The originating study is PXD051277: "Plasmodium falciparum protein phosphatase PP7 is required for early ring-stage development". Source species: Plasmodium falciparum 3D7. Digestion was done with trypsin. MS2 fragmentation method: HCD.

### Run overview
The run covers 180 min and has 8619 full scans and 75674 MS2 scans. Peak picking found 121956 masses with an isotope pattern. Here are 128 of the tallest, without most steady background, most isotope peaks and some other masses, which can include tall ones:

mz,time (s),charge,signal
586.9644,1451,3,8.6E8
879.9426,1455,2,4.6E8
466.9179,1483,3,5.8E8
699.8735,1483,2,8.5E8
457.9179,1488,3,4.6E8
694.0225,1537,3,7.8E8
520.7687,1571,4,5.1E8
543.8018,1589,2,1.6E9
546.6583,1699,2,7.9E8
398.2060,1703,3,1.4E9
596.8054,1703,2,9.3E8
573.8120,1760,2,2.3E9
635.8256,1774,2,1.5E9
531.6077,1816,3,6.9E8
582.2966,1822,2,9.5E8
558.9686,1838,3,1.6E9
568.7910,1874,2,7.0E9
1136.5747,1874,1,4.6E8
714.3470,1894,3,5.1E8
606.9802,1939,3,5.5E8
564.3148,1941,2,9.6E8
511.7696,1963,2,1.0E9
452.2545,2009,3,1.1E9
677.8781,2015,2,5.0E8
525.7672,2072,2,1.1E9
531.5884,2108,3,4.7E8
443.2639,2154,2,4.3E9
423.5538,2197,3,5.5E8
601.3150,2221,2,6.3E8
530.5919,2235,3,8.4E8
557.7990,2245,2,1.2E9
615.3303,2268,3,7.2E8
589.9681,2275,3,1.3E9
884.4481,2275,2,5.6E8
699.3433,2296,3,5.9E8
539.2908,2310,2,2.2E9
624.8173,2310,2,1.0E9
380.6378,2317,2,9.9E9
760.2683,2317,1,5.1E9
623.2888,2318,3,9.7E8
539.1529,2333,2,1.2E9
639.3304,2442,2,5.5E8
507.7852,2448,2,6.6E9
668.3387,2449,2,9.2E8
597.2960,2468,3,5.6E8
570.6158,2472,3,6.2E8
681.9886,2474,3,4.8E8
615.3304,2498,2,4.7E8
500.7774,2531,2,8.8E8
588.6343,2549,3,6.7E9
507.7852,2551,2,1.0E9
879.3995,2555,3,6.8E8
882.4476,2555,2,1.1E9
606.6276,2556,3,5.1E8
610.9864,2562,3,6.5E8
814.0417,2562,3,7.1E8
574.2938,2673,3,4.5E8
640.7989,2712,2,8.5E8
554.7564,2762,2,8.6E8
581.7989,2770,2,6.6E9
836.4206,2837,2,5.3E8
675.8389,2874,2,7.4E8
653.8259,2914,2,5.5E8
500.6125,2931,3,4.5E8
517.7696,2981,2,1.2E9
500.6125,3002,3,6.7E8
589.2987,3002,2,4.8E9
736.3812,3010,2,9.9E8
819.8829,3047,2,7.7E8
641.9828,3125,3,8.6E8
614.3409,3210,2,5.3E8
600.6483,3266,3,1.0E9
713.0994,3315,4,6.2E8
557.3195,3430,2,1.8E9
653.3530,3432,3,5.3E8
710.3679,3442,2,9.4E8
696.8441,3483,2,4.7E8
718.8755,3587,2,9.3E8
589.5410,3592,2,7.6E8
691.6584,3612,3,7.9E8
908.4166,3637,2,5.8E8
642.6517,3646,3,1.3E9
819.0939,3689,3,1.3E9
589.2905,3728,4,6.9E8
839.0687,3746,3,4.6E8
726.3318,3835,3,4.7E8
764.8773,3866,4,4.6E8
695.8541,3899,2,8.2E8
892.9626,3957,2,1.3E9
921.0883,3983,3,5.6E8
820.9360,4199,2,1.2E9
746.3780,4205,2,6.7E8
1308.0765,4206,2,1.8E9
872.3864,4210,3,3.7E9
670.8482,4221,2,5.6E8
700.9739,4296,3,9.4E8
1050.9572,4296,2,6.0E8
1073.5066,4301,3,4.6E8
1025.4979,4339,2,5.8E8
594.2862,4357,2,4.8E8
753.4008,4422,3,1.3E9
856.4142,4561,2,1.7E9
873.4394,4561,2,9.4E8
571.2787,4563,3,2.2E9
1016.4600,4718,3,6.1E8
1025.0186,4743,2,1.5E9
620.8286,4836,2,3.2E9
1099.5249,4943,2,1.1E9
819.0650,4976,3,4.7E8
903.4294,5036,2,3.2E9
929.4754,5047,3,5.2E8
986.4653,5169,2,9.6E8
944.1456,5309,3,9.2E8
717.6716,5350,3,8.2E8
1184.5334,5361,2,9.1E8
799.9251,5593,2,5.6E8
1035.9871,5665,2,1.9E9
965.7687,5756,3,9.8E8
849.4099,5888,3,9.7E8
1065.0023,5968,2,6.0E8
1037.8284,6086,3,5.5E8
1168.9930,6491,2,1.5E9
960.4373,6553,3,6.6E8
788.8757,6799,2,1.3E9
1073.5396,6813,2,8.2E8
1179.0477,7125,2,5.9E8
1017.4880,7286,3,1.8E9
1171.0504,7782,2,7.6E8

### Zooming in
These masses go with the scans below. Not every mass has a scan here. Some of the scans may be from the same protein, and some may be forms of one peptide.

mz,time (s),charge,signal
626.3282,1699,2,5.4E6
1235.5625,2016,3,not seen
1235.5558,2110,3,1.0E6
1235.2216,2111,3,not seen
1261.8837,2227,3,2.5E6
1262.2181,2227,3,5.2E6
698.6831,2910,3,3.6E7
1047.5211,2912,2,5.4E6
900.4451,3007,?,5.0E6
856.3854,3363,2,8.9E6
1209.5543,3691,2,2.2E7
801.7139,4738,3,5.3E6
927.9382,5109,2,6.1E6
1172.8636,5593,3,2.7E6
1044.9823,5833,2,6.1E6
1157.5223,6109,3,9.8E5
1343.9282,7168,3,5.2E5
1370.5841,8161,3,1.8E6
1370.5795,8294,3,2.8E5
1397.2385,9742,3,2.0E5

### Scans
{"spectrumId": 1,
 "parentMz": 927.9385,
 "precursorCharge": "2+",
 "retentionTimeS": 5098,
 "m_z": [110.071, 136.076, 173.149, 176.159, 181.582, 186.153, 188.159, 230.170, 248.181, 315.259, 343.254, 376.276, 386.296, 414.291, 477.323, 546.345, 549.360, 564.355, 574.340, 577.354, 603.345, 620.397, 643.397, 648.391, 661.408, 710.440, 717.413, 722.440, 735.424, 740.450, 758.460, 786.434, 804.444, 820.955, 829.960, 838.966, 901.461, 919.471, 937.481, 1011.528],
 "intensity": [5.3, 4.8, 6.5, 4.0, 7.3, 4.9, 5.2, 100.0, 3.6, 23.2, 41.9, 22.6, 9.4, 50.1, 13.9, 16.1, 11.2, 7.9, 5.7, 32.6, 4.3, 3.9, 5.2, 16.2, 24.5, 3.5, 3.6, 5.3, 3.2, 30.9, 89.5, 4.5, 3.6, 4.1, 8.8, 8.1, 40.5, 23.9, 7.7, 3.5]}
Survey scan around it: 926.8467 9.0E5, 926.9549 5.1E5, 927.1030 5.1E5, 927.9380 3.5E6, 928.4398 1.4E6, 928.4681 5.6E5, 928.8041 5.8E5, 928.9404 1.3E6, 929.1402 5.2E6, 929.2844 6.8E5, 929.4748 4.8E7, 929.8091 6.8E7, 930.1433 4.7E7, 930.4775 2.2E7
Interpreted peaks:
| m/z | ion |
|---|---|
| 376.276 | y1 +K[TMT6plex] |
| 477.323 | y2 +T |
| 564.355 | y3 +S |
| 661.408 | y4 +P |
| 758.460 | y5 +P |
| 343.254 | b1 +[TMT6plex]-L |
| 414.291 | b2 +A |
| 577.354 | b3 +Y |
| 648.391 | b4 +A |
| 546.345 | y3-H2O |
| 643.397 | y4-H2O |
| 740.450 | y5-H2O |
| 717.413 | b5-H3PO4 |
| 315.259 | a1 |
| 386.296 | a2 |
| 549.360 | a3 |
| 620.397 | a4 |
| 136.076 | Imm-Y |
| 230.170 | intact tag |
Putative peptide: [TMT6plex]-LAYAS[Phospho]S[Phospho]DPPSTK[TMT6plex]
Reliability: low
Next best: [TMT6plex]-LAYASS[Phospho]DPPS[Phospho]TK[TMT6plex] [low]
The fragments leave the site open.
From: E3 SUMO-protein ligase PIAS, putative (PF3D7_1360700, A0A5K1K9G1)

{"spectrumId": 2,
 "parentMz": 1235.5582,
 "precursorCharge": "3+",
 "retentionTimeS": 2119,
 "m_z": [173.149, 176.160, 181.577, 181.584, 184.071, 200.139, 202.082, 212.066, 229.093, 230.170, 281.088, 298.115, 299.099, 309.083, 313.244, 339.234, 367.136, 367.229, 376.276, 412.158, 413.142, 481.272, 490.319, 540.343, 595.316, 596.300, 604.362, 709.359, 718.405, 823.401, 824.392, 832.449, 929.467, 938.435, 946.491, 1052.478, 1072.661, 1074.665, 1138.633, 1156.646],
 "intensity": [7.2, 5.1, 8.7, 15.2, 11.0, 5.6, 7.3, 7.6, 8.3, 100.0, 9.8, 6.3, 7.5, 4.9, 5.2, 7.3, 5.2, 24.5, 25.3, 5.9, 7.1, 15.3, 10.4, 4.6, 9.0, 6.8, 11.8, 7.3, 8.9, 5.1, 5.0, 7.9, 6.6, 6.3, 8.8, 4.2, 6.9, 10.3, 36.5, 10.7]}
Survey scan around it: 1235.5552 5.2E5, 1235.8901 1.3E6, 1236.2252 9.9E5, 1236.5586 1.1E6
Interpreted peaks:
| m/z | ion |
|---|---|
| 376.276 | y1 +K[TMT6plex] |
| 490.319 | y2 +N |
| 604.362 | y3 +N |
| 718.405 | y4 +N |
| 832.449 | y5 +N |
| 946.491 | y6 +N |
| 367.229 | b1 +[TMT6plex]-H |
| 481.272 | b2 +N |
| 595.316 | b3 +N |
| 709.359 | b4 +N |
| 823.401 | b5 +N |
| 938.435 | b6 +N[Deamidated] |
| 1052.478 | b7 +N |
| 929.467 | y6-NH3 |
| 339.234 | a1 |
| 230.170 | intact tag |
Putative peptide: [TMT6plex]-HNNNNN[Deamidated]NNS[Phospho]NNINSNNINSNNINNNNNK[TMT6plex]
Reliability: low
Next best: [TMT6plex]-HNNNN[Deamidated]NNNS[Phospho]NNINSNNINSNNINNNNNK[TMT6plex] [very low]; [TMT6plex]-HNNNNNN[Deamidated]NS[Phospho]NNINSNNINSNNINNNNNK[TMT6plex] [very low]
From: E3 SUMO-protein ligase PIAS, putative (PF3D7_1360700, A0A5K1K9G1), if the peptide is right

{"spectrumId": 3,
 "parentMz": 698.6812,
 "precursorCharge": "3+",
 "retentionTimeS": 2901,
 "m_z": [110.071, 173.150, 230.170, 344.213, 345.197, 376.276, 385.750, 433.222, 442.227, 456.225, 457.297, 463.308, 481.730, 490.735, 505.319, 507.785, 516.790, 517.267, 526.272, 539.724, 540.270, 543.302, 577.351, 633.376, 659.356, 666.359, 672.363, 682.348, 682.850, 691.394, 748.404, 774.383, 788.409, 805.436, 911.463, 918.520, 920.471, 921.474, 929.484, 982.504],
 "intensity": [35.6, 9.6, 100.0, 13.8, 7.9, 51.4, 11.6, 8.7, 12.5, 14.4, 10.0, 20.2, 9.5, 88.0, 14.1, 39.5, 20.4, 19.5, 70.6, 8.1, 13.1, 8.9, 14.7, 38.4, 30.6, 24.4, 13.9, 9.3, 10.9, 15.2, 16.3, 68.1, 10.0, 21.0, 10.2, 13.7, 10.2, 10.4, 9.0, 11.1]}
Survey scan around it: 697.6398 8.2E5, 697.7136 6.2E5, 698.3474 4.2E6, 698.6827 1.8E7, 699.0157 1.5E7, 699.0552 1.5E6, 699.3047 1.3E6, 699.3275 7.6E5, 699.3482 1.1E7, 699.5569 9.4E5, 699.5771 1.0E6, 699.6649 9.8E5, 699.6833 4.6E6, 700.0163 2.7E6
Interpreted peaks:
| m/z | ion |
|---|---|
| 376.276 | y1 +K[TMT6plex] |
| 505.319 | y2 +E |
| 633.376 | y4 +GA |
| 748.404 | y5 +D |
| 911.463 | y6 +Y |
| 982.504 | y7 +A |
| 385.750 | b3-H3PO4++ |
| 507.785 | b5-H3PO4++ |
| 543.302 | b6-H3PO4++ |
| 682.348 | b8-H3PO4++ |
| 230.170 | intact tag |
| 682.850 | b8-H3PO4++ M+1 |
Putative peptide: [TMT6plex]-K[TMT6plex]NS[Phospho]EDAYDGAEK[TMT6plex]
Reliability: high
From: Epoxide hydrolase 1 (PF3D7_0301300, Q9Y013)

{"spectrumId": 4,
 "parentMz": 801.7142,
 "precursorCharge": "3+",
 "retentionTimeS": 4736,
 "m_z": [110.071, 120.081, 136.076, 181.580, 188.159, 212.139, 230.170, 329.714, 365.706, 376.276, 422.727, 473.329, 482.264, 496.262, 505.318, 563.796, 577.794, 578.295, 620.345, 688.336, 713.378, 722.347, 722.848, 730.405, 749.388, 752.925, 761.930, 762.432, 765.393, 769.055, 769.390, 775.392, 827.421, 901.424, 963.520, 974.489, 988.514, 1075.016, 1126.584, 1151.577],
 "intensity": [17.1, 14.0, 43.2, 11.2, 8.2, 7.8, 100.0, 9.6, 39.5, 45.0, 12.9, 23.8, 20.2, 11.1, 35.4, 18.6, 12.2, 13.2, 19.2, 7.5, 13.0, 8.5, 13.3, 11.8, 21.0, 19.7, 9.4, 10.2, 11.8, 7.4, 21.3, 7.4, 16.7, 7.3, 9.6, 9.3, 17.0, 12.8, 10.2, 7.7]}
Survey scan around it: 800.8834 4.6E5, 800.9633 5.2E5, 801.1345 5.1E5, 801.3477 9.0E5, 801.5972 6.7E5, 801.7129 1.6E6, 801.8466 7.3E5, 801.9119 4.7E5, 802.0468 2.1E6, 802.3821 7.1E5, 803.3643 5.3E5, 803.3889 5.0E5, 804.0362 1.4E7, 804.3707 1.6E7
Interpreted peaks:
| m/z | ion |
|---|---|
| 376.276 | y1 +K[TMT6plex] |
| 505.318 | y2 +E |
| 620.345 | y3 +D |
| 749.388 | y4 +E |
| 730.405 | b5 |
| 365.706 | b5++ |
| 422.727 | b6++ +N |
| 496.262 | b7++ +F |
| 577.794 | b8++ +Y |
| 988.514 | y7-H3PO4 |
| 1151.577 | y8-H3PO4 |
| 713.378 | b5-NH3 |
| 827.421 | b6-NH3 |
| 974.489 | b7-NH3 |
| 722.347 | b11-H3PO4++ |
| 769.055 | precursor-H3PO4+++ |
| 120.081 | Imm-F |
| 136.076 | Imm-Y |
| 230.170 | intact tag |
| 578.295 | b8++ M+1 |
| 722.848 | b11-H3PO4++ M+1 |
Putative peptide: [TMT6plex]-ASRADNFYYGS[Phospho]IEDEK[TMT6plex]
Reliability: high
From: CWC16 domain-containing protein, putative (PF3D7_1232400, Q8I598)

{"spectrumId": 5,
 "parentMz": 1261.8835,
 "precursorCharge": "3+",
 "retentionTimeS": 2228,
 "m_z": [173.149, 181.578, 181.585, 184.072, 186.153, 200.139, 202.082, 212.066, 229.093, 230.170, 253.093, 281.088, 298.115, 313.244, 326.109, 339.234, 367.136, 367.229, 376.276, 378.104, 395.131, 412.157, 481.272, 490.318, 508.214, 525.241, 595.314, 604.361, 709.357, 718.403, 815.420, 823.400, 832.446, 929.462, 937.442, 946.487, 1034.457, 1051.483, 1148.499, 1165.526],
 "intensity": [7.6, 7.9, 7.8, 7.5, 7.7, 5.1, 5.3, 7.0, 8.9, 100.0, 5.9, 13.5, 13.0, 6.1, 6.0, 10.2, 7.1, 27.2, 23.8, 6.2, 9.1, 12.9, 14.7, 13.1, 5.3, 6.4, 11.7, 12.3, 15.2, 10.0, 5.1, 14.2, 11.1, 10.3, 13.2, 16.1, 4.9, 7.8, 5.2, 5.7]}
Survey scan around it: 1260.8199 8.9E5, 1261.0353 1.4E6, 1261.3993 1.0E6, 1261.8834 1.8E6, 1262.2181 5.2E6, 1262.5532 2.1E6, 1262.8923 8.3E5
Interpreted peaks:
| m/z | ion |
|---|---|
| 376.276 | y1 +K[TMT6plex] |
| 490.318 | y2 +N |
| 604.361 | y3 +N |
| 718.403 | y4 +N |
| 832.446 | y5 +N |
| 946.487 | y6 +N |
| 367.229 | b1 +[TMT6plex]-H |
| 481.272 | b2 +N |
| 595.314 | b3 +N |
| 709.357 | b4 +N |
| 823.400 | b5 +N |
| 937.442 | b6 +N |
| 1051.483 | b7 +N |
| 1165.526 | b8 +N |
| 815.420 | y5-NH3 |
| 929.462 | y6-NH3 |
| 1034.457 | b7-NH3 |
| 1148.499 | b8-NH3 |
| 339.234 | a1 |
| 184.072 | internal NS-H2O |
| 202.082 | internal NS |
| 229.093 | internal NN |
| 395.131 | internal INS[Phospho] |
| 230.170 | intact tag |
Putative peptide: [TMT6plex]-HNNNNNNNSNNINS[Phospho]NNINS[Phospho]NNINNNNNK[TMT6plex]
Reliability: very low
Next best: [TMT6plex]-HNNNNNNNS[Phospho]NNINSNNINS[Phospho]NNINNNNNK[TMT6plex] [very low]; [TMT6plex]-HNNNNNNNS[Phospho]NNINS[Phospho]NNINSNNINNNNNK[TMT6plex] [very low]
The fragments leave the site open.
From: E3 SUMO-protein ligase PIAS, putative (PF3D7_1360700, A0A5K1K9G1)

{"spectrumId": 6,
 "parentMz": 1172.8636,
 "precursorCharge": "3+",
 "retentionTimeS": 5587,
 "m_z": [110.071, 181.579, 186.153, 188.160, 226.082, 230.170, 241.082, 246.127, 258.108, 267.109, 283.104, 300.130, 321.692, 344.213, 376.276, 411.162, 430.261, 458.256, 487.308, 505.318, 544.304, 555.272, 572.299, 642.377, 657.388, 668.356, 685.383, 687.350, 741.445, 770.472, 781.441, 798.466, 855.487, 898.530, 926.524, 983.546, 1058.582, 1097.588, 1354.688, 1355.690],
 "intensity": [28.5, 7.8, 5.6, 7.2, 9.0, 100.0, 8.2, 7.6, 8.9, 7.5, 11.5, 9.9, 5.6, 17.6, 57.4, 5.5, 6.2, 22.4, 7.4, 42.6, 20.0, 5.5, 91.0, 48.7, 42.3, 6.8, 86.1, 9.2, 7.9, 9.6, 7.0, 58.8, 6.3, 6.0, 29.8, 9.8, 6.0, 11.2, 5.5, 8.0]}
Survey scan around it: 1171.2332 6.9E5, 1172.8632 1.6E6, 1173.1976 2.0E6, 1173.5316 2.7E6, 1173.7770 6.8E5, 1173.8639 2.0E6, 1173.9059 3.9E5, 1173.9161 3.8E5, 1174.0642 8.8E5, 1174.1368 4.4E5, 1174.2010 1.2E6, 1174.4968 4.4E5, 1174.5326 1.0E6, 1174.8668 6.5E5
Interpreted peaks:
| m/z | ion |
|---|---|
| 376.276 | y1 +K[TMT6plex] |
| 505.318 | y2 +E |
| 642.377 | y3 +H |
| 321.692 | y3++ |
| 741.445 | y4 +V |
| 855.487 | y5 +N |
| 344.213 | b1 +[TMT6plex]-N |
| 458.256 | b2 +N |
| 572.299 | b3 +N |
| 685.383 | b4 +I |
| 798.466 | b5 +I |
| 926.524 | b6 +Q |
| 983.546 | b7 +G |
| 1097.588 | b8 +N |
| 1354.688 | b10 +QE |
| 487.308 | y2-H2O |
| 555.272 | b3-NH3 |
| 668.356 | b4-NH3 |
| 781.441 | b5-NH3 |
| 430.261 | a2 |
| 544.304 | a3 |
| 657.388 | a4 |
| 770.472 | a5 |
| 898.530 | a6 |
| 258.108 | internal QE |
| 267.109 | internal HE |
| 300.130 | internal QGN |
| 110.071 | Imm-H |
| 230.170 | intact tag |
| 1355.690 | b10 M+1 |
Putative peptide: [TMT6plex]-NNNIIQGNQEVIC[Carbamidomethyl]IS[Phospho]DS[Phospho]DEENVHEK[TMT6plex]
Reliability: high
From: E3 SUMO-protein ligase PIAS, putative (PF3D7_1360700, A0A5K1K9G1)

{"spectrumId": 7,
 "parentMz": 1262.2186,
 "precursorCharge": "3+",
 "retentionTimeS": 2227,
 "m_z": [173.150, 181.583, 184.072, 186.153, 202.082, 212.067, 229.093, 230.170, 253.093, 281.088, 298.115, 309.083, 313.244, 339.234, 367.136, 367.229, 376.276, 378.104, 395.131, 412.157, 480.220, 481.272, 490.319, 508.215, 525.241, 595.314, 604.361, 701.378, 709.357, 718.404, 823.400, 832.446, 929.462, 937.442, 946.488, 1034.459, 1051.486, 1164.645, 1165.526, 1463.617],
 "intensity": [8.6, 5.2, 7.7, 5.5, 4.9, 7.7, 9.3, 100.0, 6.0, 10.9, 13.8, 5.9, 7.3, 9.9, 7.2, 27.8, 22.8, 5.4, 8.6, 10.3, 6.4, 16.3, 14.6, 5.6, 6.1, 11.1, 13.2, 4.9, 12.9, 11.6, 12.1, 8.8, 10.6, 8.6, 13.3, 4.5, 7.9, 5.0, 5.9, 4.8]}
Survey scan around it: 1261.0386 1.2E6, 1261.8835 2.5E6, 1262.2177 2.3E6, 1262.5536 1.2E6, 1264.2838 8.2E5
Interpreted peaks:
| m/z | ion |
|---|---|
| 376.276 | y1 +K[TMT6plex] |
| 490.319 | y2 +N |
| 604.361 | y3 +N |
| 718.404 | y4 +N |
| 832.446 | y5 +N |
| 946.488 | y6 +N |
| 367.229 | b1 +[TMT6plex]-H |
| 481.272 | b2 +N |
| 595.314 | b3 +N |
| 709.357 | b4 +N |
| 823.400 | b5 +N |
| 937.442 | b6 +N |
| 1051.486 | b7 +N |
| 1165.526 | b8 +N |
| 701.378 | y4-NH3 |
| 929.462 | y6-NH3 |
| 1034.459 | b7-NH3 |
| 1463.617 | b11-NH3 |
| 339.234 | a1 |
| 184.072 | internal NS-H2O |
| 202.082 | internal NS |
| 229.093 | internal NN |
| 395.131 | internal INS[Phospho] |
| 230.170 | intact tag |
Putative peptide: [TMT6plex]-HNNNNNNNSNNINS[Phospho]NNINS[Phospho]NNINNNNNK[TMT6plex] as its M+1 isotope
Reliability: low
Next best: [TMT6plex]-HNNNNNNNS[Phospho]NNINSNNINS[Phospho]NNINNNNNK[TMT6plex] as its M+1 isotope [very low]; [TMT6plex]-HNNNNNNNS[Phospho]NNINS[Phospho]NNINSNNINNNNNK[TMT6plex] as its M+1 isotope [very low]
The fragments leave the site open.
From: E3 SUMO-protein ligase PIAS, putative (PF3D7_1360700, A0A5K1K9G1)

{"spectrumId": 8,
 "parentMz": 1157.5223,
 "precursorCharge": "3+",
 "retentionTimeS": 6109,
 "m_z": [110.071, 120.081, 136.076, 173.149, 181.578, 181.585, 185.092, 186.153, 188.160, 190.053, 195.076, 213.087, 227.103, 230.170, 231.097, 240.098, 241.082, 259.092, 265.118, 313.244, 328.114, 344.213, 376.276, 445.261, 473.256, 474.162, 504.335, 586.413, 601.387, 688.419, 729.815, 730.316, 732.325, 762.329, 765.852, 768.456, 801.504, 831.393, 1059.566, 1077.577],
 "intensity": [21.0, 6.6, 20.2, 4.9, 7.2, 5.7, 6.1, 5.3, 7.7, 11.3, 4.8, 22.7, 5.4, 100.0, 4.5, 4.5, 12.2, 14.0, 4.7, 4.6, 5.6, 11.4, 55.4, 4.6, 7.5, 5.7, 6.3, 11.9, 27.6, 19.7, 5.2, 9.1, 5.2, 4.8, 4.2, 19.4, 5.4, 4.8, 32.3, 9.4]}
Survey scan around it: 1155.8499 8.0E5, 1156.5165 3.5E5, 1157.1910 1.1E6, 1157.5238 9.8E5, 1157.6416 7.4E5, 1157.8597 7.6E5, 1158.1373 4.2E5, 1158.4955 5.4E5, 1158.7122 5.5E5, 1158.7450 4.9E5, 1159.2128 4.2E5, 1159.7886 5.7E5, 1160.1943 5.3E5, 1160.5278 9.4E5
Interpreted peaks:
| m/z | ion |
|---|---|
| 376.276 | y1 +K[TMT6plex] |
| 504.335 | y2 +Q |
| 601.387 | y3 +P |
| 688.419 | y4 +S |
| 801.504 | y5 +I |
| 344.213 | b1 +[TMT6plex]-N |
| 473.256 | b2 +E |
| 762.329 | b4 +C[Carbamidomethyl]E |
| 729.815 | b10-H3PO4++ |
| 445.261 | a2 |
| 120.081 | Imm-F |
| 230.170 | intact tag |
| 730.316 | b10-H3PO4++ M+1 |
Putative peptide: [TMT6plex]-NEC[Carbamidomethyl]EQRDNNS[Phospho]VVS[Phospho]NEEFNIISPQK[TMT6plex] as its M+2 isotope
Reliability: medium
Next best: [TMT6plex]-NEC[Carbamidomethyl]EQRDNNS[Phospho]VVS[Phospho]N[Deamidated]EEFNIISPQK[TMT6plex] as its M+1 isotope [very low]
The 1 Da shift has two readings: isotope or deamidation.
From: CWC16 domain-containing protein, putative (PF3D7_1232400, Q8I598), if the peptide is right

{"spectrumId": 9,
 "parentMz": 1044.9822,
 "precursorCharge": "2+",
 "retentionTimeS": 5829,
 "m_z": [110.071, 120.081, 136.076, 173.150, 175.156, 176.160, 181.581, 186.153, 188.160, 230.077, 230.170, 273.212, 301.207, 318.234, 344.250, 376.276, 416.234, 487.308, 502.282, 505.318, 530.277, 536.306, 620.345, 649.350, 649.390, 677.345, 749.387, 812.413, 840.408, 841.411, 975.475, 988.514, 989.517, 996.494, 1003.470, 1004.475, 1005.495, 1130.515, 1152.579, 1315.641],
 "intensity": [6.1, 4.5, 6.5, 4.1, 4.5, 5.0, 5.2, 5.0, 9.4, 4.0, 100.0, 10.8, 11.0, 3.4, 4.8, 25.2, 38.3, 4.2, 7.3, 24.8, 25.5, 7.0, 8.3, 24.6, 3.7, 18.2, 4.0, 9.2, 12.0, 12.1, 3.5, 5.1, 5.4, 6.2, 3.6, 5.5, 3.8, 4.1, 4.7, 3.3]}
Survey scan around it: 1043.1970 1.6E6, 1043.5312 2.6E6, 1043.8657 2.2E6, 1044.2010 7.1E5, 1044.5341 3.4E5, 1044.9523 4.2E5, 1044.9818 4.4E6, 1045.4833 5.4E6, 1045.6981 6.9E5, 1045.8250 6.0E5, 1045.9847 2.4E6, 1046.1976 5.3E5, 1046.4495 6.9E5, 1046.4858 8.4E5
Against scan 4, the neutral mass is about 314.17 Da lighter. Recurring here: that scan's y1, y2, y3 and y4. Shifted by that mass: that scan's b5 to 416.234 (b2 here).
Interpreted peaks:
| m/z | ion |
|---|---|
| 376.276 | y1 +K[TMT6plex] |
| 505.318 | y2 +E |
| 620.345 | y3 +D |
| 749.387 | y4 +E |
| 301.207 | b1 +[TMT6plex]-A |
| 416.234 | b2 +D |
| 530.277 | b3 +N |
| 677.345 | b4 +F |
| 840.408 | b5 +Y |
| 1003.470 | b6 +Y |
| 487.308 | y2-H2O |
| 988.514 | y7-H3PO4 |
| 273.212 | a1 |
| 502.282 | a3 |
| 649.350 | a4 |
| 812.413 | a5 |
| 975.475 | a6 |
| 230.077 | internal DN |
| 120.081 | Imm-F |
| 136.076 | Imm-Y |
| 230.170 | intact tag |
| 841.411 | b5 M+1 |
| 989.517 | y7-H3PO4 M+1 |
Putative peptide: [TMT6plex]-ADNFYYGS[Phospho]IEDEK[TMT6plex]
Reliability: high
From: CWC16 domain-containing protein, putative (PF3D7_1232400, Q8I598)

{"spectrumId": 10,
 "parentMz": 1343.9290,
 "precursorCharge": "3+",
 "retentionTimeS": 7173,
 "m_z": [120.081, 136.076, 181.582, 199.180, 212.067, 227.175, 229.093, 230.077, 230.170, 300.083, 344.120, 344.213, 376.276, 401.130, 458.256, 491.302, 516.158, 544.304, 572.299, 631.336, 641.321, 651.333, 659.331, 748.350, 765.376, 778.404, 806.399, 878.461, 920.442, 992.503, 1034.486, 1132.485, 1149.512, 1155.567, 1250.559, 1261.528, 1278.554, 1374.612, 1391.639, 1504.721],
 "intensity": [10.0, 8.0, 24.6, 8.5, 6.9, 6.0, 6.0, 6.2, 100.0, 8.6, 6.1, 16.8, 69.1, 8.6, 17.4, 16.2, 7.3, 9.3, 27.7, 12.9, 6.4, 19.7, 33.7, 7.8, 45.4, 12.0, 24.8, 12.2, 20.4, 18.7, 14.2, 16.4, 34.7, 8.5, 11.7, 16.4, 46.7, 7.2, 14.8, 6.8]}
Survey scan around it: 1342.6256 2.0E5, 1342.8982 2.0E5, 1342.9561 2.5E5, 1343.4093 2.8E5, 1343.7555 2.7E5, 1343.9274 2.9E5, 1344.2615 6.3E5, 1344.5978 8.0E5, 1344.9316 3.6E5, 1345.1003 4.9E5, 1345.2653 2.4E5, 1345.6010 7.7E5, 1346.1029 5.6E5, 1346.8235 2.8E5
Interpreted peaks:
| m/z | ion |
|---|---|
| 376.276 | y1 +K[TMT6plex] |
| 491.302 | y2 +D |
| 651.333 | y3 +C[Carbamidomethyl] |
| 765.376 | y4 +N |
| 878.461 | y5 +I |
| 992.503 | y6 +N |
| 1155.567 | y7 +Y |
| 344.213 | b1 +[TMT6plex]-N |
| 458.256 | b2 +N |
| 572.299 | b3 +N |
| 659.331 | b4 +S |
| 806.399 | b5 +F |
| 920.442 | b6 +N |
| 1034.486 | b7 +N |
| 1149.512 | b8 +D |
| 1278.554 | b9 +E |
| 1391.639 | b10 +I |
| 1504.721 | b11 +I |
| 748.350 | y4-NH3 |
| 641.321 | b4-H2O |
| 1132.485 | b8-NH3 |
| 1261.528 | b9-NH3 |
| 1374.612 | b10-NH3 |
| 544.304 | a3 |
| 631.336 | a4 |
| 778.404 | a5 |
| 1250.559 | a9 |
| 199.180 | internal II-CO |
| 227.175 | internal II |
| 229.093 | internal NN |
| 230.077 | internal ND |
| 344.120 | internal NND |
| 120.081 | Imm-F |
| 136.076 | Imm-Y |
| 230.170 | intact tag |
Putative peptide: [TMT6plex]-NNNSFNNDEIIILDS[Phospho]DTDDNNSTYNINC[Carbamidomethyl]DK[TMT6plex]
Reliability: very low
Next best: [TMT6plex]-NNNSFNNDEIIILDSDTDDNNS[Phospho]TYNINC[Carbamidomethyl]DK[TMT6plex] [very low]; [TMT6plex]-NNNSFNNDEIIILDSDT[Phospho]DDNNSTYNINC[Carbamidomethyl]DK[TMT6plex] [very low]; [TMT6plex]-NNNSFNNDEIIILDSDTDDNNST[Phospho]YNINC[Carbamidomethyl]DK[TMT6plex] [very low]
The fragments leave the site open.
From: E3 SUMO-protein ligase PIAS, putative (PF3D7_1360700, A0A5K1K9G1)

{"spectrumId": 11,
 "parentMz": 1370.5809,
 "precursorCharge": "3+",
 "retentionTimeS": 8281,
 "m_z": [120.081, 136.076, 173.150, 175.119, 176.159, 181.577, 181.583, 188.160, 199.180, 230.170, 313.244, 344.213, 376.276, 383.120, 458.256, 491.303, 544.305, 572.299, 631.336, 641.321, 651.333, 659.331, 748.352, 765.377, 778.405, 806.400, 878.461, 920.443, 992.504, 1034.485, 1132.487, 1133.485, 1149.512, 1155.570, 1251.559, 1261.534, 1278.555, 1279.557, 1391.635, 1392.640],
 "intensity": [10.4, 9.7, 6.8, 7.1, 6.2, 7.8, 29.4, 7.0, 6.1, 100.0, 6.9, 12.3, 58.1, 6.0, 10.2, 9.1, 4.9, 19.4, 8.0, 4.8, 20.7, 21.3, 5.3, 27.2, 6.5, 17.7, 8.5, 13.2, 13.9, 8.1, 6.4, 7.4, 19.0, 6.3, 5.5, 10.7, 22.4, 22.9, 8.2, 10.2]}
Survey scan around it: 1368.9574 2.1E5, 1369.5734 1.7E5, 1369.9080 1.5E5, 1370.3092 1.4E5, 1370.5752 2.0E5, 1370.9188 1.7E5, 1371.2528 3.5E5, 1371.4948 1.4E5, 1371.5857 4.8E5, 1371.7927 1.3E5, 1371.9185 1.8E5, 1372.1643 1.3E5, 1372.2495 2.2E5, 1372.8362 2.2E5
Interpreted peaks:
| m/z | ion |
|---|---|
| 376.276 | y1 +K[TMT6plex] |
| 491.303 | y2 +D |
| 651.333 | y3 +C[Carbamidomethyl] |
| 765.377 | y4 +N |
| 878.461 | y5 +I |
| 992.504 | y6 +N |
| 1155.570 | y7 +Y |
| 344.213 | b1 +[TMT6plex]-N |
| 458.256 | b2 +N |
| 572.299 | b3 +N |
| 659.331 | b4 +S |
| 806.400 | b5 +F |
| 920.443 | b6 +N |
| 1034.485 | b7 +N |
| 1149.512 | b8 +D |
| 1278.555 | b9 +E |
| 1391.635 | b10 +I |
| 748.352 | y4-NH3 |
| 641.321 | b4-H2O |
| 1132.487 | b8-NH3 |
| 1261.534 | b9-NH3 |
| 544.305 | a3 |
| 631.336 | a4 |
| 778.405 | a5 |
| 120.081 | Imm-F |
| 136.076 | Imm-Y |
| 230.170 | intact tag |
| 1133.485 | b8-NH3 M+1 |
| 1279.557 | b9 M+1 |
| 1392.640 | b10 M+1 |
Putative peptide: [TMT6plex]-NNNSFNNDEIIILDS[Phospho]DTDDNNS[Phospho]TYNINC[Carbamidomethyl]DK[TMT6plex]
Reliability: very low
Next best: [TMT6plex]-NNNSFNNDEIIILDS[Phospho]DT[Phospho]DDNNSTYNINC[Carbamidomethyl]DK[TMT6plex] [very low]; [TMT6plex]-NNNSFNNDEIIILDSDT[Phospho]DDNNS[Phospho]TYNINC[Carbamidomethyl]DK[TMT6plex] [very low]; [TMT6plex]-NNNSFNNDEIIILDS[Phospho]DTDDNNST[Phospho]YNINC[Carbamidomethyl]DK[TMT6plex] [very low]
The fragments leave the site open.
From: E3 SUMO-protein ligase PIAS, putative (PF3D7_1360700, A0A5K1K9G1), if the peptide is right

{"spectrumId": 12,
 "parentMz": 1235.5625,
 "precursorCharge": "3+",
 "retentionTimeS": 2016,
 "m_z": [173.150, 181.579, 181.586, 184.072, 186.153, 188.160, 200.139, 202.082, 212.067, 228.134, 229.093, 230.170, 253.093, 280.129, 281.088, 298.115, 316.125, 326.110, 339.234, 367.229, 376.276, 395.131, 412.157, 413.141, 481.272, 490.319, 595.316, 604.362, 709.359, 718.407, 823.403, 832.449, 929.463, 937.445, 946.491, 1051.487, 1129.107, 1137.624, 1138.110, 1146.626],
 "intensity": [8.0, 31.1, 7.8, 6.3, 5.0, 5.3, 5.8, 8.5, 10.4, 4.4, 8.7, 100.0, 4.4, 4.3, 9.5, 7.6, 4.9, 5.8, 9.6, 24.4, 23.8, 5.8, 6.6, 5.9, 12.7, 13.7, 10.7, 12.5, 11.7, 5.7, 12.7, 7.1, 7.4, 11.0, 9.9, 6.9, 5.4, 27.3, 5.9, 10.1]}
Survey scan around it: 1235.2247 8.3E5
Interpreted peaks:
| m/z | ion |
|---|---|
| 376.276 | y1 +K[TMT6plex] |
| 490.319 | y2 +N |
| 604.362 | y3 +N |
| 718.407 | y4 +N |
| 832.449 | y5 +N |
| 946.491 | y6 +N |
| 367.229 | b1 +[TMT6plex]-H |
| 481.272 | b2 +N |
| 595.316 | b3 +N |
| 709.359 | b4 +N |
| 823.403 | b5 +N |
| 937.445 | b6 +N |
| 1051.487 | b7 +N |
| 929.463 | y6-NH3 |
| 339.234 | a1 |
| 298.115 | internal NNS-H2O |
| 316.125 | internal NNS |
| 395.131 | internal INS[Phospho] |
| 230.170 | intact tag |
Putative peptide: [TMT6plex]-HNNNNNNNSNNINSNNINS[Phospho]NNINNNNNK[TMT6plex] as its M+1 isotope
Reliability: very low
Next best: [TMT6plex]-HNNNNNNNSNNINS[Phospho]NNINSNNINNNNNK[TMT6plex] as its M+1 isotope [very low]; [TMT6plex]-HNNNNNNNS[Phospho]NNINSNNINSNNINNNNNK[TMT6plex] as its M+1 isotope [very low]
The fragments leave the site open.
From: E3 SUMO-protein ligase PIAS, putative (PF3D7_1360700, A0A5K1K9G1)

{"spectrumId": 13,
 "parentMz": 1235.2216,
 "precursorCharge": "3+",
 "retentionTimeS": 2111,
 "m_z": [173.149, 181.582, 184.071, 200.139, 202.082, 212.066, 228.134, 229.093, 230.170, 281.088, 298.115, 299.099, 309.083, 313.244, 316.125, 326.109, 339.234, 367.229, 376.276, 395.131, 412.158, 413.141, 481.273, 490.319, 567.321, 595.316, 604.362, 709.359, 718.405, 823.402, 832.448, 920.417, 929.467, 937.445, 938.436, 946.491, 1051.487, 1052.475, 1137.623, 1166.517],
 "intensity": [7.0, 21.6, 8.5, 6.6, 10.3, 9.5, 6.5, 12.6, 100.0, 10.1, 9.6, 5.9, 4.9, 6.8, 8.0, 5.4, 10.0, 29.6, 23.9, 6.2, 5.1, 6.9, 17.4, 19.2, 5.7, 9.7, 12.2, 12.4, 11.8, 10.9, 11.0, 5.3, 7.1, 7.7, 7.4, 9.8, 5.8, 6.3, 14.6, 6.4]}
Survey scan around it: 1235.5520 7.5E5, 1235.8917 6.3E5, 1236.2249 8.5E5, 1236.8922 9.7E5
Interpreted peaks:
| m/z | ion |
|---|---|
| 376.276 | y1 +K[TMT6plex] |
| 490.319 | y2 +N |
| 604.362 | y3 +N |
| 718.405 | y4 +N |
| 832.448 | y5 +N |
| 946.491 | y6 +N |
| 367.229 | b1 +[TMT6plex]-H |
| 481.273 | b2 +N |
| 595.316 | b3 +N |
| 709.359 | b4 +N |
| 823.402 | b5 +N |
| 937.445 | b6 +N |
| 1051.487 | b7 +N |
| 929.467 | y6-NH3 |
| 920.417 | b6-NH3 |
| 339.234 | a1 |
| 567.321 | a3 |
| 184.071 | internal NS-H2O |
| 200.139 | internal NI-CO |
| 202.082 | internal NS |
| 228.134 | internal NI |
| 229.093 | internal NN |
| 298.115 | internal NNS-H2O |
| 316.125 | internal NNS |
| 395.131 | internal INS[Phospho] |
| 230.170 | intact tag |
Putative peptide: [TMT6plex]-HNNNNNNNSNNINSNNINS[Phospho]NNINNNNNK[TMT6plex]
Reliability: very low
Next best: [TMT6plex]-HNNNNNNNSNNINS[Phospho]NNINSNNINNNNNK[TMT6plex] [very low]; [TMT6plex]-HNNNNNNNS[Phospho]NNINSNNINSNNINNNNNK[TMT6plex] [very low]
The fragments leave the site open.
From: E3 SUMO-protein ligase PIAS, putative (PF3D7_1360700, A0A5K1K9G1)

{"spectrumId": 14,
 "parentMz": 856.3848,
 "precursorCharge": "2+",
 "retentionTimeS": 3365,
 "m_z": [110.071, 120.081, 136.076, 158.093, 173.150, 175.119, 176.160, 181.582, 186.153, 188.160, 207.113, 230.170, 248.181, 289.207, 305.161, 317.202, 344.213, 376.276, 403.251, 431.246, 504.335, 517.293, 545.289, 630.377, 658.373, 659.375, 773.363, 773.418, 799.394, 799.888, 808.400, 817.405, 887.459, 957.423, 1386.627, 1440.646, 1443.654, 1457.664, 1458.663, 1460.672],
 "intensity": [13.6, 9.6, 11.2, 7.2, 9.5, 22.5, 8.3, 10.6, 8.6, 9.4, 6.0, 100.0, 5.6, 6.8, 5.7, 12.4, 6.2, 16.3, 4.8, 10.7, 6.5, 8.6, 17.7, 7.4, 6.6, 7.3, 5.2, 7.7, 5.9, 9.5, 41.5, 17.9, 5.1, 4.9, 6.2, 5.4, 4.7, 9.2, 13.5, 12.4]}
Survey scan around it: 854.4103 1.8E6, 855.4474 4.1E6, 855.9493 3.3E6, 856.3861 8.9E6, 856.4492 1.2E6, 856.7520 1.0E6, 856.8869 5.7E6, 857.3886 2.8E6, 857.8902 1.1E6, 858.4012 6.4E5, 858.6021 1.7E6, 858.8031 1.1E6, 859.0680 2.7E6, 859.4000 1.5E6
Interpreted peaks:
| m/z | ion |
|---|---|
| 175.119 | y1 +R |
| 317.202 | b1 +[TMT6plex]-S |
| 431.246 | b2 +N |
| 545.289 | b3 +N |
| 658.373 | b4 +I |
| 158.093 | y1-NH3 |
| 305.161 | y2-NH3 |
| 289.207 | a1 |
| 403.251 | a2 |
| 517.293 | a3 |
| 630.377 | a4 |
| 120.081 | Imm-F |
| 136.076 | Imm-Y |
| 230.170 | intact tag |
Putative peptide: [TMT6plex]-SNNINNS[Phospho]YSSFR
Reliability: very low
Next best: [TMT6plex]-SNNINNSY[Phospho]SSFR [very low]; [TMT6plex]-SNNINNSYS[Phospho]SFR [very low]; [TMT6plex]-SNNINNSYSS[Phospho]FR [very low]
The fragments leave the site open.
From: E3 SUMO-protein ligase PIAS, putative (PF3D7_1360700, A0A5K1K9G1)

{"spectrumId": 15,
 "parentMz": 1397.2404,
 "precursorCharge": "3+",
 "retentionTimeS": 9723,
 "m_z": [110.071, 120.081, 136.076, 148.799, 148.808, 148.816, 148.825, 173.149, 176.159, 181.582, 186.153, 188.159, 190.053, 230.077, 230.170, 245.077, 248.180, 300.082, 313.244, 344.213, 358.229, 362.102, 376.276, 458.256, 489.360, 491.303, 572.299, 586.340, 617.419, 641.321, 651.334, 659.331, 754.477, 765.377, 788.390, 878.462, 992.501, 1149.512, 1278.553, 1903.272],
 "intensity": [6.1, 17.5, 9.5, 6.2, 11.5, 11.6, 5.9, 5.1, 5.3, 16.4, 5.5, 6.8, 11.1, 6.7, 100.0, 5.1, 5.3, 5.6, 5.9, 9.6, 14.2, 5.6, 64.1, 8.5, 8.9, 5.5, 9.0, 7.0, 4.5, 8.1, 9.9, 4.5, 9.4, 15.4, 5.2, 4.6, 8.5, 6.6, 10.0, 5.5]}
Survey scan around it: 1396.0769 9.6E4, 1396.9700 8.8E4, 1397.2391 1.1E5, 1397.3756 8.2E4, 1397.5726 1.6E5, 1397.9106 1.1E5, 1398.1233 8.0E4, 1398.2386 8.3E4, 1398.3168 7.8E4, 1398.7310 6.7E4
Interpreted peaks:
| m/z | ion |
|---|---|
| 376.276 | y1 +K[TMT6plex] |
| 491.303 | y2 +D |
| 651.334 | y3 +C[Carbamidomethyl] |
| 765.377 | y4 +N |
| 878.462 | y5 +I |
| 992.501 | y6 +N |
| 344.213 | b1 +[TMT6plex]-N |
| 458.256 | b2 +N |
| 572.299 | b3 +N |
| 659.331 | b4 +S |
| 1149.512 | b8 |
| 1278.553 | b9 +E |
| 641.321 | b4-H2O |
| 788.390 | b5-H2O |
| 230.077 | internal ND |
| 245.077 | internal DE |
| 120.081 | Imm-F |
| 136.076 | Imm-Y |
| 230.170 | intact tag |
Putative peptide: [TMT6plex]-NNNSFNNDEIIILDS[Phospho]DT[Phospho]DDNNS[Phospho]TYNINC[Carbamidomethyl]DK[TMT6plex]
Reliability: very low
Next best: [TMT6plex]-NNNSFNNDEIIILDS[Phospho]DTDDNNS[Phospho]T[Phospho]YNINC[Carbamidomethyl]DK[TMT6plex] [very low]; [TMT6plex]-NNNSFNNDEIIILDS[Phospho]DTDDNNS[Phospho]TY[Phospho]NINC[Carbamidomethyl]DK[TMT6plex] [very low]; [TMT6plex]-NNNSFNNDEIIILDSDT[Phospho]DDNNS[Phospho]T[Phospho]YNINC[Carbamidomethyl]DK[TMT6plex] [very low]
The fragments leave the site open.
From: E3 SUMO-protein ligase PIAS, putative (PF3D7_1360700, A0A5K1K9G1), if the peptide is right

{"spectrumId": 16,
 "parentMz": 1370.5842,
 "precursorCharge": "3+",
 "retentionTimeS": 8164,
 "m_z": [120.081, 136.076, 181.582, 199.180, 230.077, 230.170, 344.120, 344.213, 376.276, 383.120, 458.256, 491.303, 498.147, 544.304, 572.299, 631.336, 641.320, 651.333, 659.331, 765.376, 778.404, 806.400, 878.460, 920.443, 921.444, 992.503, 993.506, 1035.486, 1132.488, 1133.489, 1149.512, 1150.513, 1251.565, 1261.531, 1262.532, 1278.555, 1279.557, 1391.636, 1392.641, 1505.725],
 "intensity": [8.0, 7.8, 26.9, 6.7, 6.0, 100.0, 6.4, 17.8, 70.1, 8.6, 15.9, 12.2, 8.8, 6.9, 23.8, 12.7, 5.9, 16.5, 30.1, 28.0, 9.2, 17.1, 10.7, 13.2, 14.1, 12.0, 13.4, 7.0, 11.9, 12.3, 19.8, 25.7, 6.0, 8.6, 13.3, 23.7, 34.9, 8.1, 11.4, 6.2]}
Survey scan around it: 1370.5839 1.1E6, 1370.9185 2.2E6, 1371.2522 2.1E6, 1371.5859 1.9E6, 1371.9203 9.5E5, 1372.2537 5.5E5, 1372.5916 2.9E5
Interpreted peaks:
| m/z | ion |
|---|---|
| 376.276 | y1 +K[TMT6plex] |
| 491.303 | y2 +D |
| 651.333 | y3 +C[Carbamidomethyl] |
| 765.376 | y4 +N |
| 878.460 | y5 +I |
| 992.503 | y6 +N |
| 344.213 | b1 +[TMT6plex]-N |
| 458.256 | b2 +N |
| 572.299 | b3 +N |
| 659.331 | b4 +S |
| 806.400 | b5 +F |
| 920.443 | b6 +N |
| 1149.512 | b8 +ND |
| 1278.555 | b9 +E |
| 1391.636 | b10 +I |
| 641.320 | b4-H2O |
| 1132.488 | b8-NH3 |
| 1261.531 | b9-NH3 |
| 544.304 | a3 |
| 631.336 | a4 |
| 778.404 | a5 |
| 230.077 | internal ND |
| 344.120 | internal NND |
| 120.081 | Imm-F |
| 136.076 | Imm-Y |
| 230.170 | intact tag |
| 921.444 | b6 M+1 |
| 993.506 | y6 M+1 |
| 1133.489 | b8-NH3 M+1 |
| 1150.513 | b8 M+1 |
| 1262.532 | b9-NH3 M+1 |
| 1279.557 | b9 M+1 |
| 1392.641 | b10 M+1 |
Putative peptide: [TMT6plex]-NNNSFNNDEIIILDS[Phospho]DTDDNNS[Phospho]TYNINC[Carbamidomethyl]DK[TMT6plex]
Reliability: very low
Next best: [TMT6plex]-NNNSFNNDEIIILDSDT[Phospho]DDNNS[Phospho]TYNINC[Carbamidomethyl]DK[TMT6plex] [very low]; [TMT6plex]-NNNSFNNDEIIILDSDTDDNNS[Phospho]T[Phospho]YNINC[Carbamidomethyl]DK[TMT6plex] [very low]; [TMT6plex]-NNNSFNNDEIIILDS[Phospho]DTDDNNST[Phospho]YNINC[Carbamidomethyl]DK[TMT6plex] [very low]
The fragments leave the site open.
From: E3 SUMO-protein ligase PIAS, putative (PF3D7_1360700, A0A5K1K9G1), if the peptide is right

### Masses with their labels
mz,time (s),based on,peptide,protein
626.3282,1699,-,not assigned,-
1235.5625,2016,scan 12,[TMT6plex]-HNNNNNNNSNNINSNNINS[Phospho]NNINNNNNK[TMT6plex] as its M+1 isotope (site uncertain),"E3 SUMO-protein ligase PIAS, putative (A0A5K1K9G1)"
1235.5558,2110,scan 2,[TMT6plex]-HNNNNN[Deamidated]NNS[Phospho]NNINSNNINSNNINNNNNK[TMT6plex] (only a guess),"E3 SUMO-protein ligase PIAS, putative (A0A5K1K9G1), if the peptide is right"
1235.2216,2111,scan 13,[TMT6plex]-HNNNNNNNSNNINSNNINS[Phospho]NNINNNNNK[TMT6plex] (site uncertain),"E3 SUMO-protein ligase PIAS, putative (A0A5K1K9G1)"
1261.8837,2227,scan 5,[TMT6plex]-HNNNNNNNSNNINS[Phospho]NNINS[Phospho]NNINNNNNK[TMT6plex] (site uncertain),"E3 SUMO-protein ligase PIAS, putative (A0A5K1K9G1)"
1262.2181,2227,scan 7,[TMT6plex]-HNNNNNNNSNNINS[Phospho]NNINS[Phospho]NNINNNNNK[TMT6plex] as its M+1 isotope (site uncertain),"E3 SUMO-protein ligase PIAS, putative (A0A5K1K9G1)"
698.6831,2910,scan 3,[TMT6plex]-K[TMT6plex]NS[Phospho]EDAYDGAEK[TMT6plex],Epoxide hydrolase 1 (Q9Y013)
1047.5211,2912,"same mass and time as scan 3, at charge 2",[TMT6plex]-K[TMT6plex]NS[Phospho]EDAYDGAEK[TMT6plex],Epoxide hydrolase 1 (Q9Y013)
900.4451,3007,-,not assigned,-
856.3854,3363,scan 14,[TMT6plex]-SNNINNS[Phospho]YSSFR (site uncertain),"E3 SUMO-protein ligase PIAS, putative (A0A5K1K9G1)"
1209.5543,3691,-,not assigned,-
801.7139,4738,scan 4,[TMT6plex]-ASRADNFYYGS[Phospho]IEDEK[TMT6plex],"CWC16 domain-containing protein, putative (Q8I598)"
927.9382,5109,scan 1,[TMT6plex]-LAYAS[Phospho]S[Phospho]DPPSTK[TMT6plex] (site uncertain),"E3 SUMO-protein ligase PIAS, putative (A0A5K1K9G1)"
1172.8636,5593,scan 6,[TMT6plex]-NNNIIQGNQEVIC[Carbamidomethyl]IS[Phospho]DS[Phospho]DEENVHEK[TMT6plex],"E3 SUMO-protein ligase PIAS, putative (A0A5K1K9G1)"
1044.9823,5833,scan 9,[TMT6plex]-ADNFYYGS[Phospho]IEDEK[TMT6plex],"CWC16 domain-containing protein, putative (Q8I598)"
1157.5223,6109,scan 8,[TMT6plex]-NEC[Carbamidomethyl]EQRDNNS[Phospho]VVS[Phospho]NEEFNIISPQK[TMT6plex] as its M+2 isotope (uncertain),"CWC16 domain-containing protein, putative (Q8I598), if the peptide is right"
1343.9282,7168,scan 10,[TMT6plex]-NNNSFNNDEIIILDS[Phospho]DTDDNNSTYNINC[Carbamidomethyl]DK[TMT6plex] (site uncertain),"E3 SUMO-protein ligase PIAS, putative (A0A5K1K9G1)"
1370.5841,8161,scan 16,[TMT6plex]-NNNSFNNDEIIILDS[Phospho]DTDDNNS[Phospho]TYNINC[Carbamidomethyl]DK[TMT6plex] (only a guess),"E3 SUMO-protein ligase PIAS, putative (A0A5K1K9G1), if the peptide is right"
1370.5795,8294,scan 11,[TMT6plex]-NNNSFNNDEIIILDS[Phospho]DTDDNNS[Phospho]TYNINC[Carbamidomethyl]DK[TMT6plex] (only a guess),"E3 SUMO-protein ligase PIAS, putative (A0A5K1K9G1), if the peptide is right"
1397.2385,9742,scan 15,[TMT6plex]-NNNSFNNDEIIILDS[Phospho]DT[Phospho]DDNNS[Phospho]TYNINC[Carbamidomethyl]DK[TMT6plex] (only a guess),"E3 SUMO-protein ligase PIAS, putative (A0A5K1K9G1), if the peptide is right"

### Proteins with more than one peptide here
- Scans 1, 5, 6, 7, 10, 12, 13 and 14: 5 peptides of E3 SUMO-protein ligase PIAS, putative (PF3D7_1360700, A0A5K1K9G1). These scans cover residues 112-123, 507-536, 542-566, 1022-1033 and 1053-1080 of its 1130 residues. Scans 2, 11, 15 and 16 may belong here too.
- Scans 4 and 9: 2 peptides of CWC16 domain-containing protein, putative (PF3D7_1232400, Q8I598). These scans cover residues 6-21 of its 368 residues. Scan 8 may belong here too.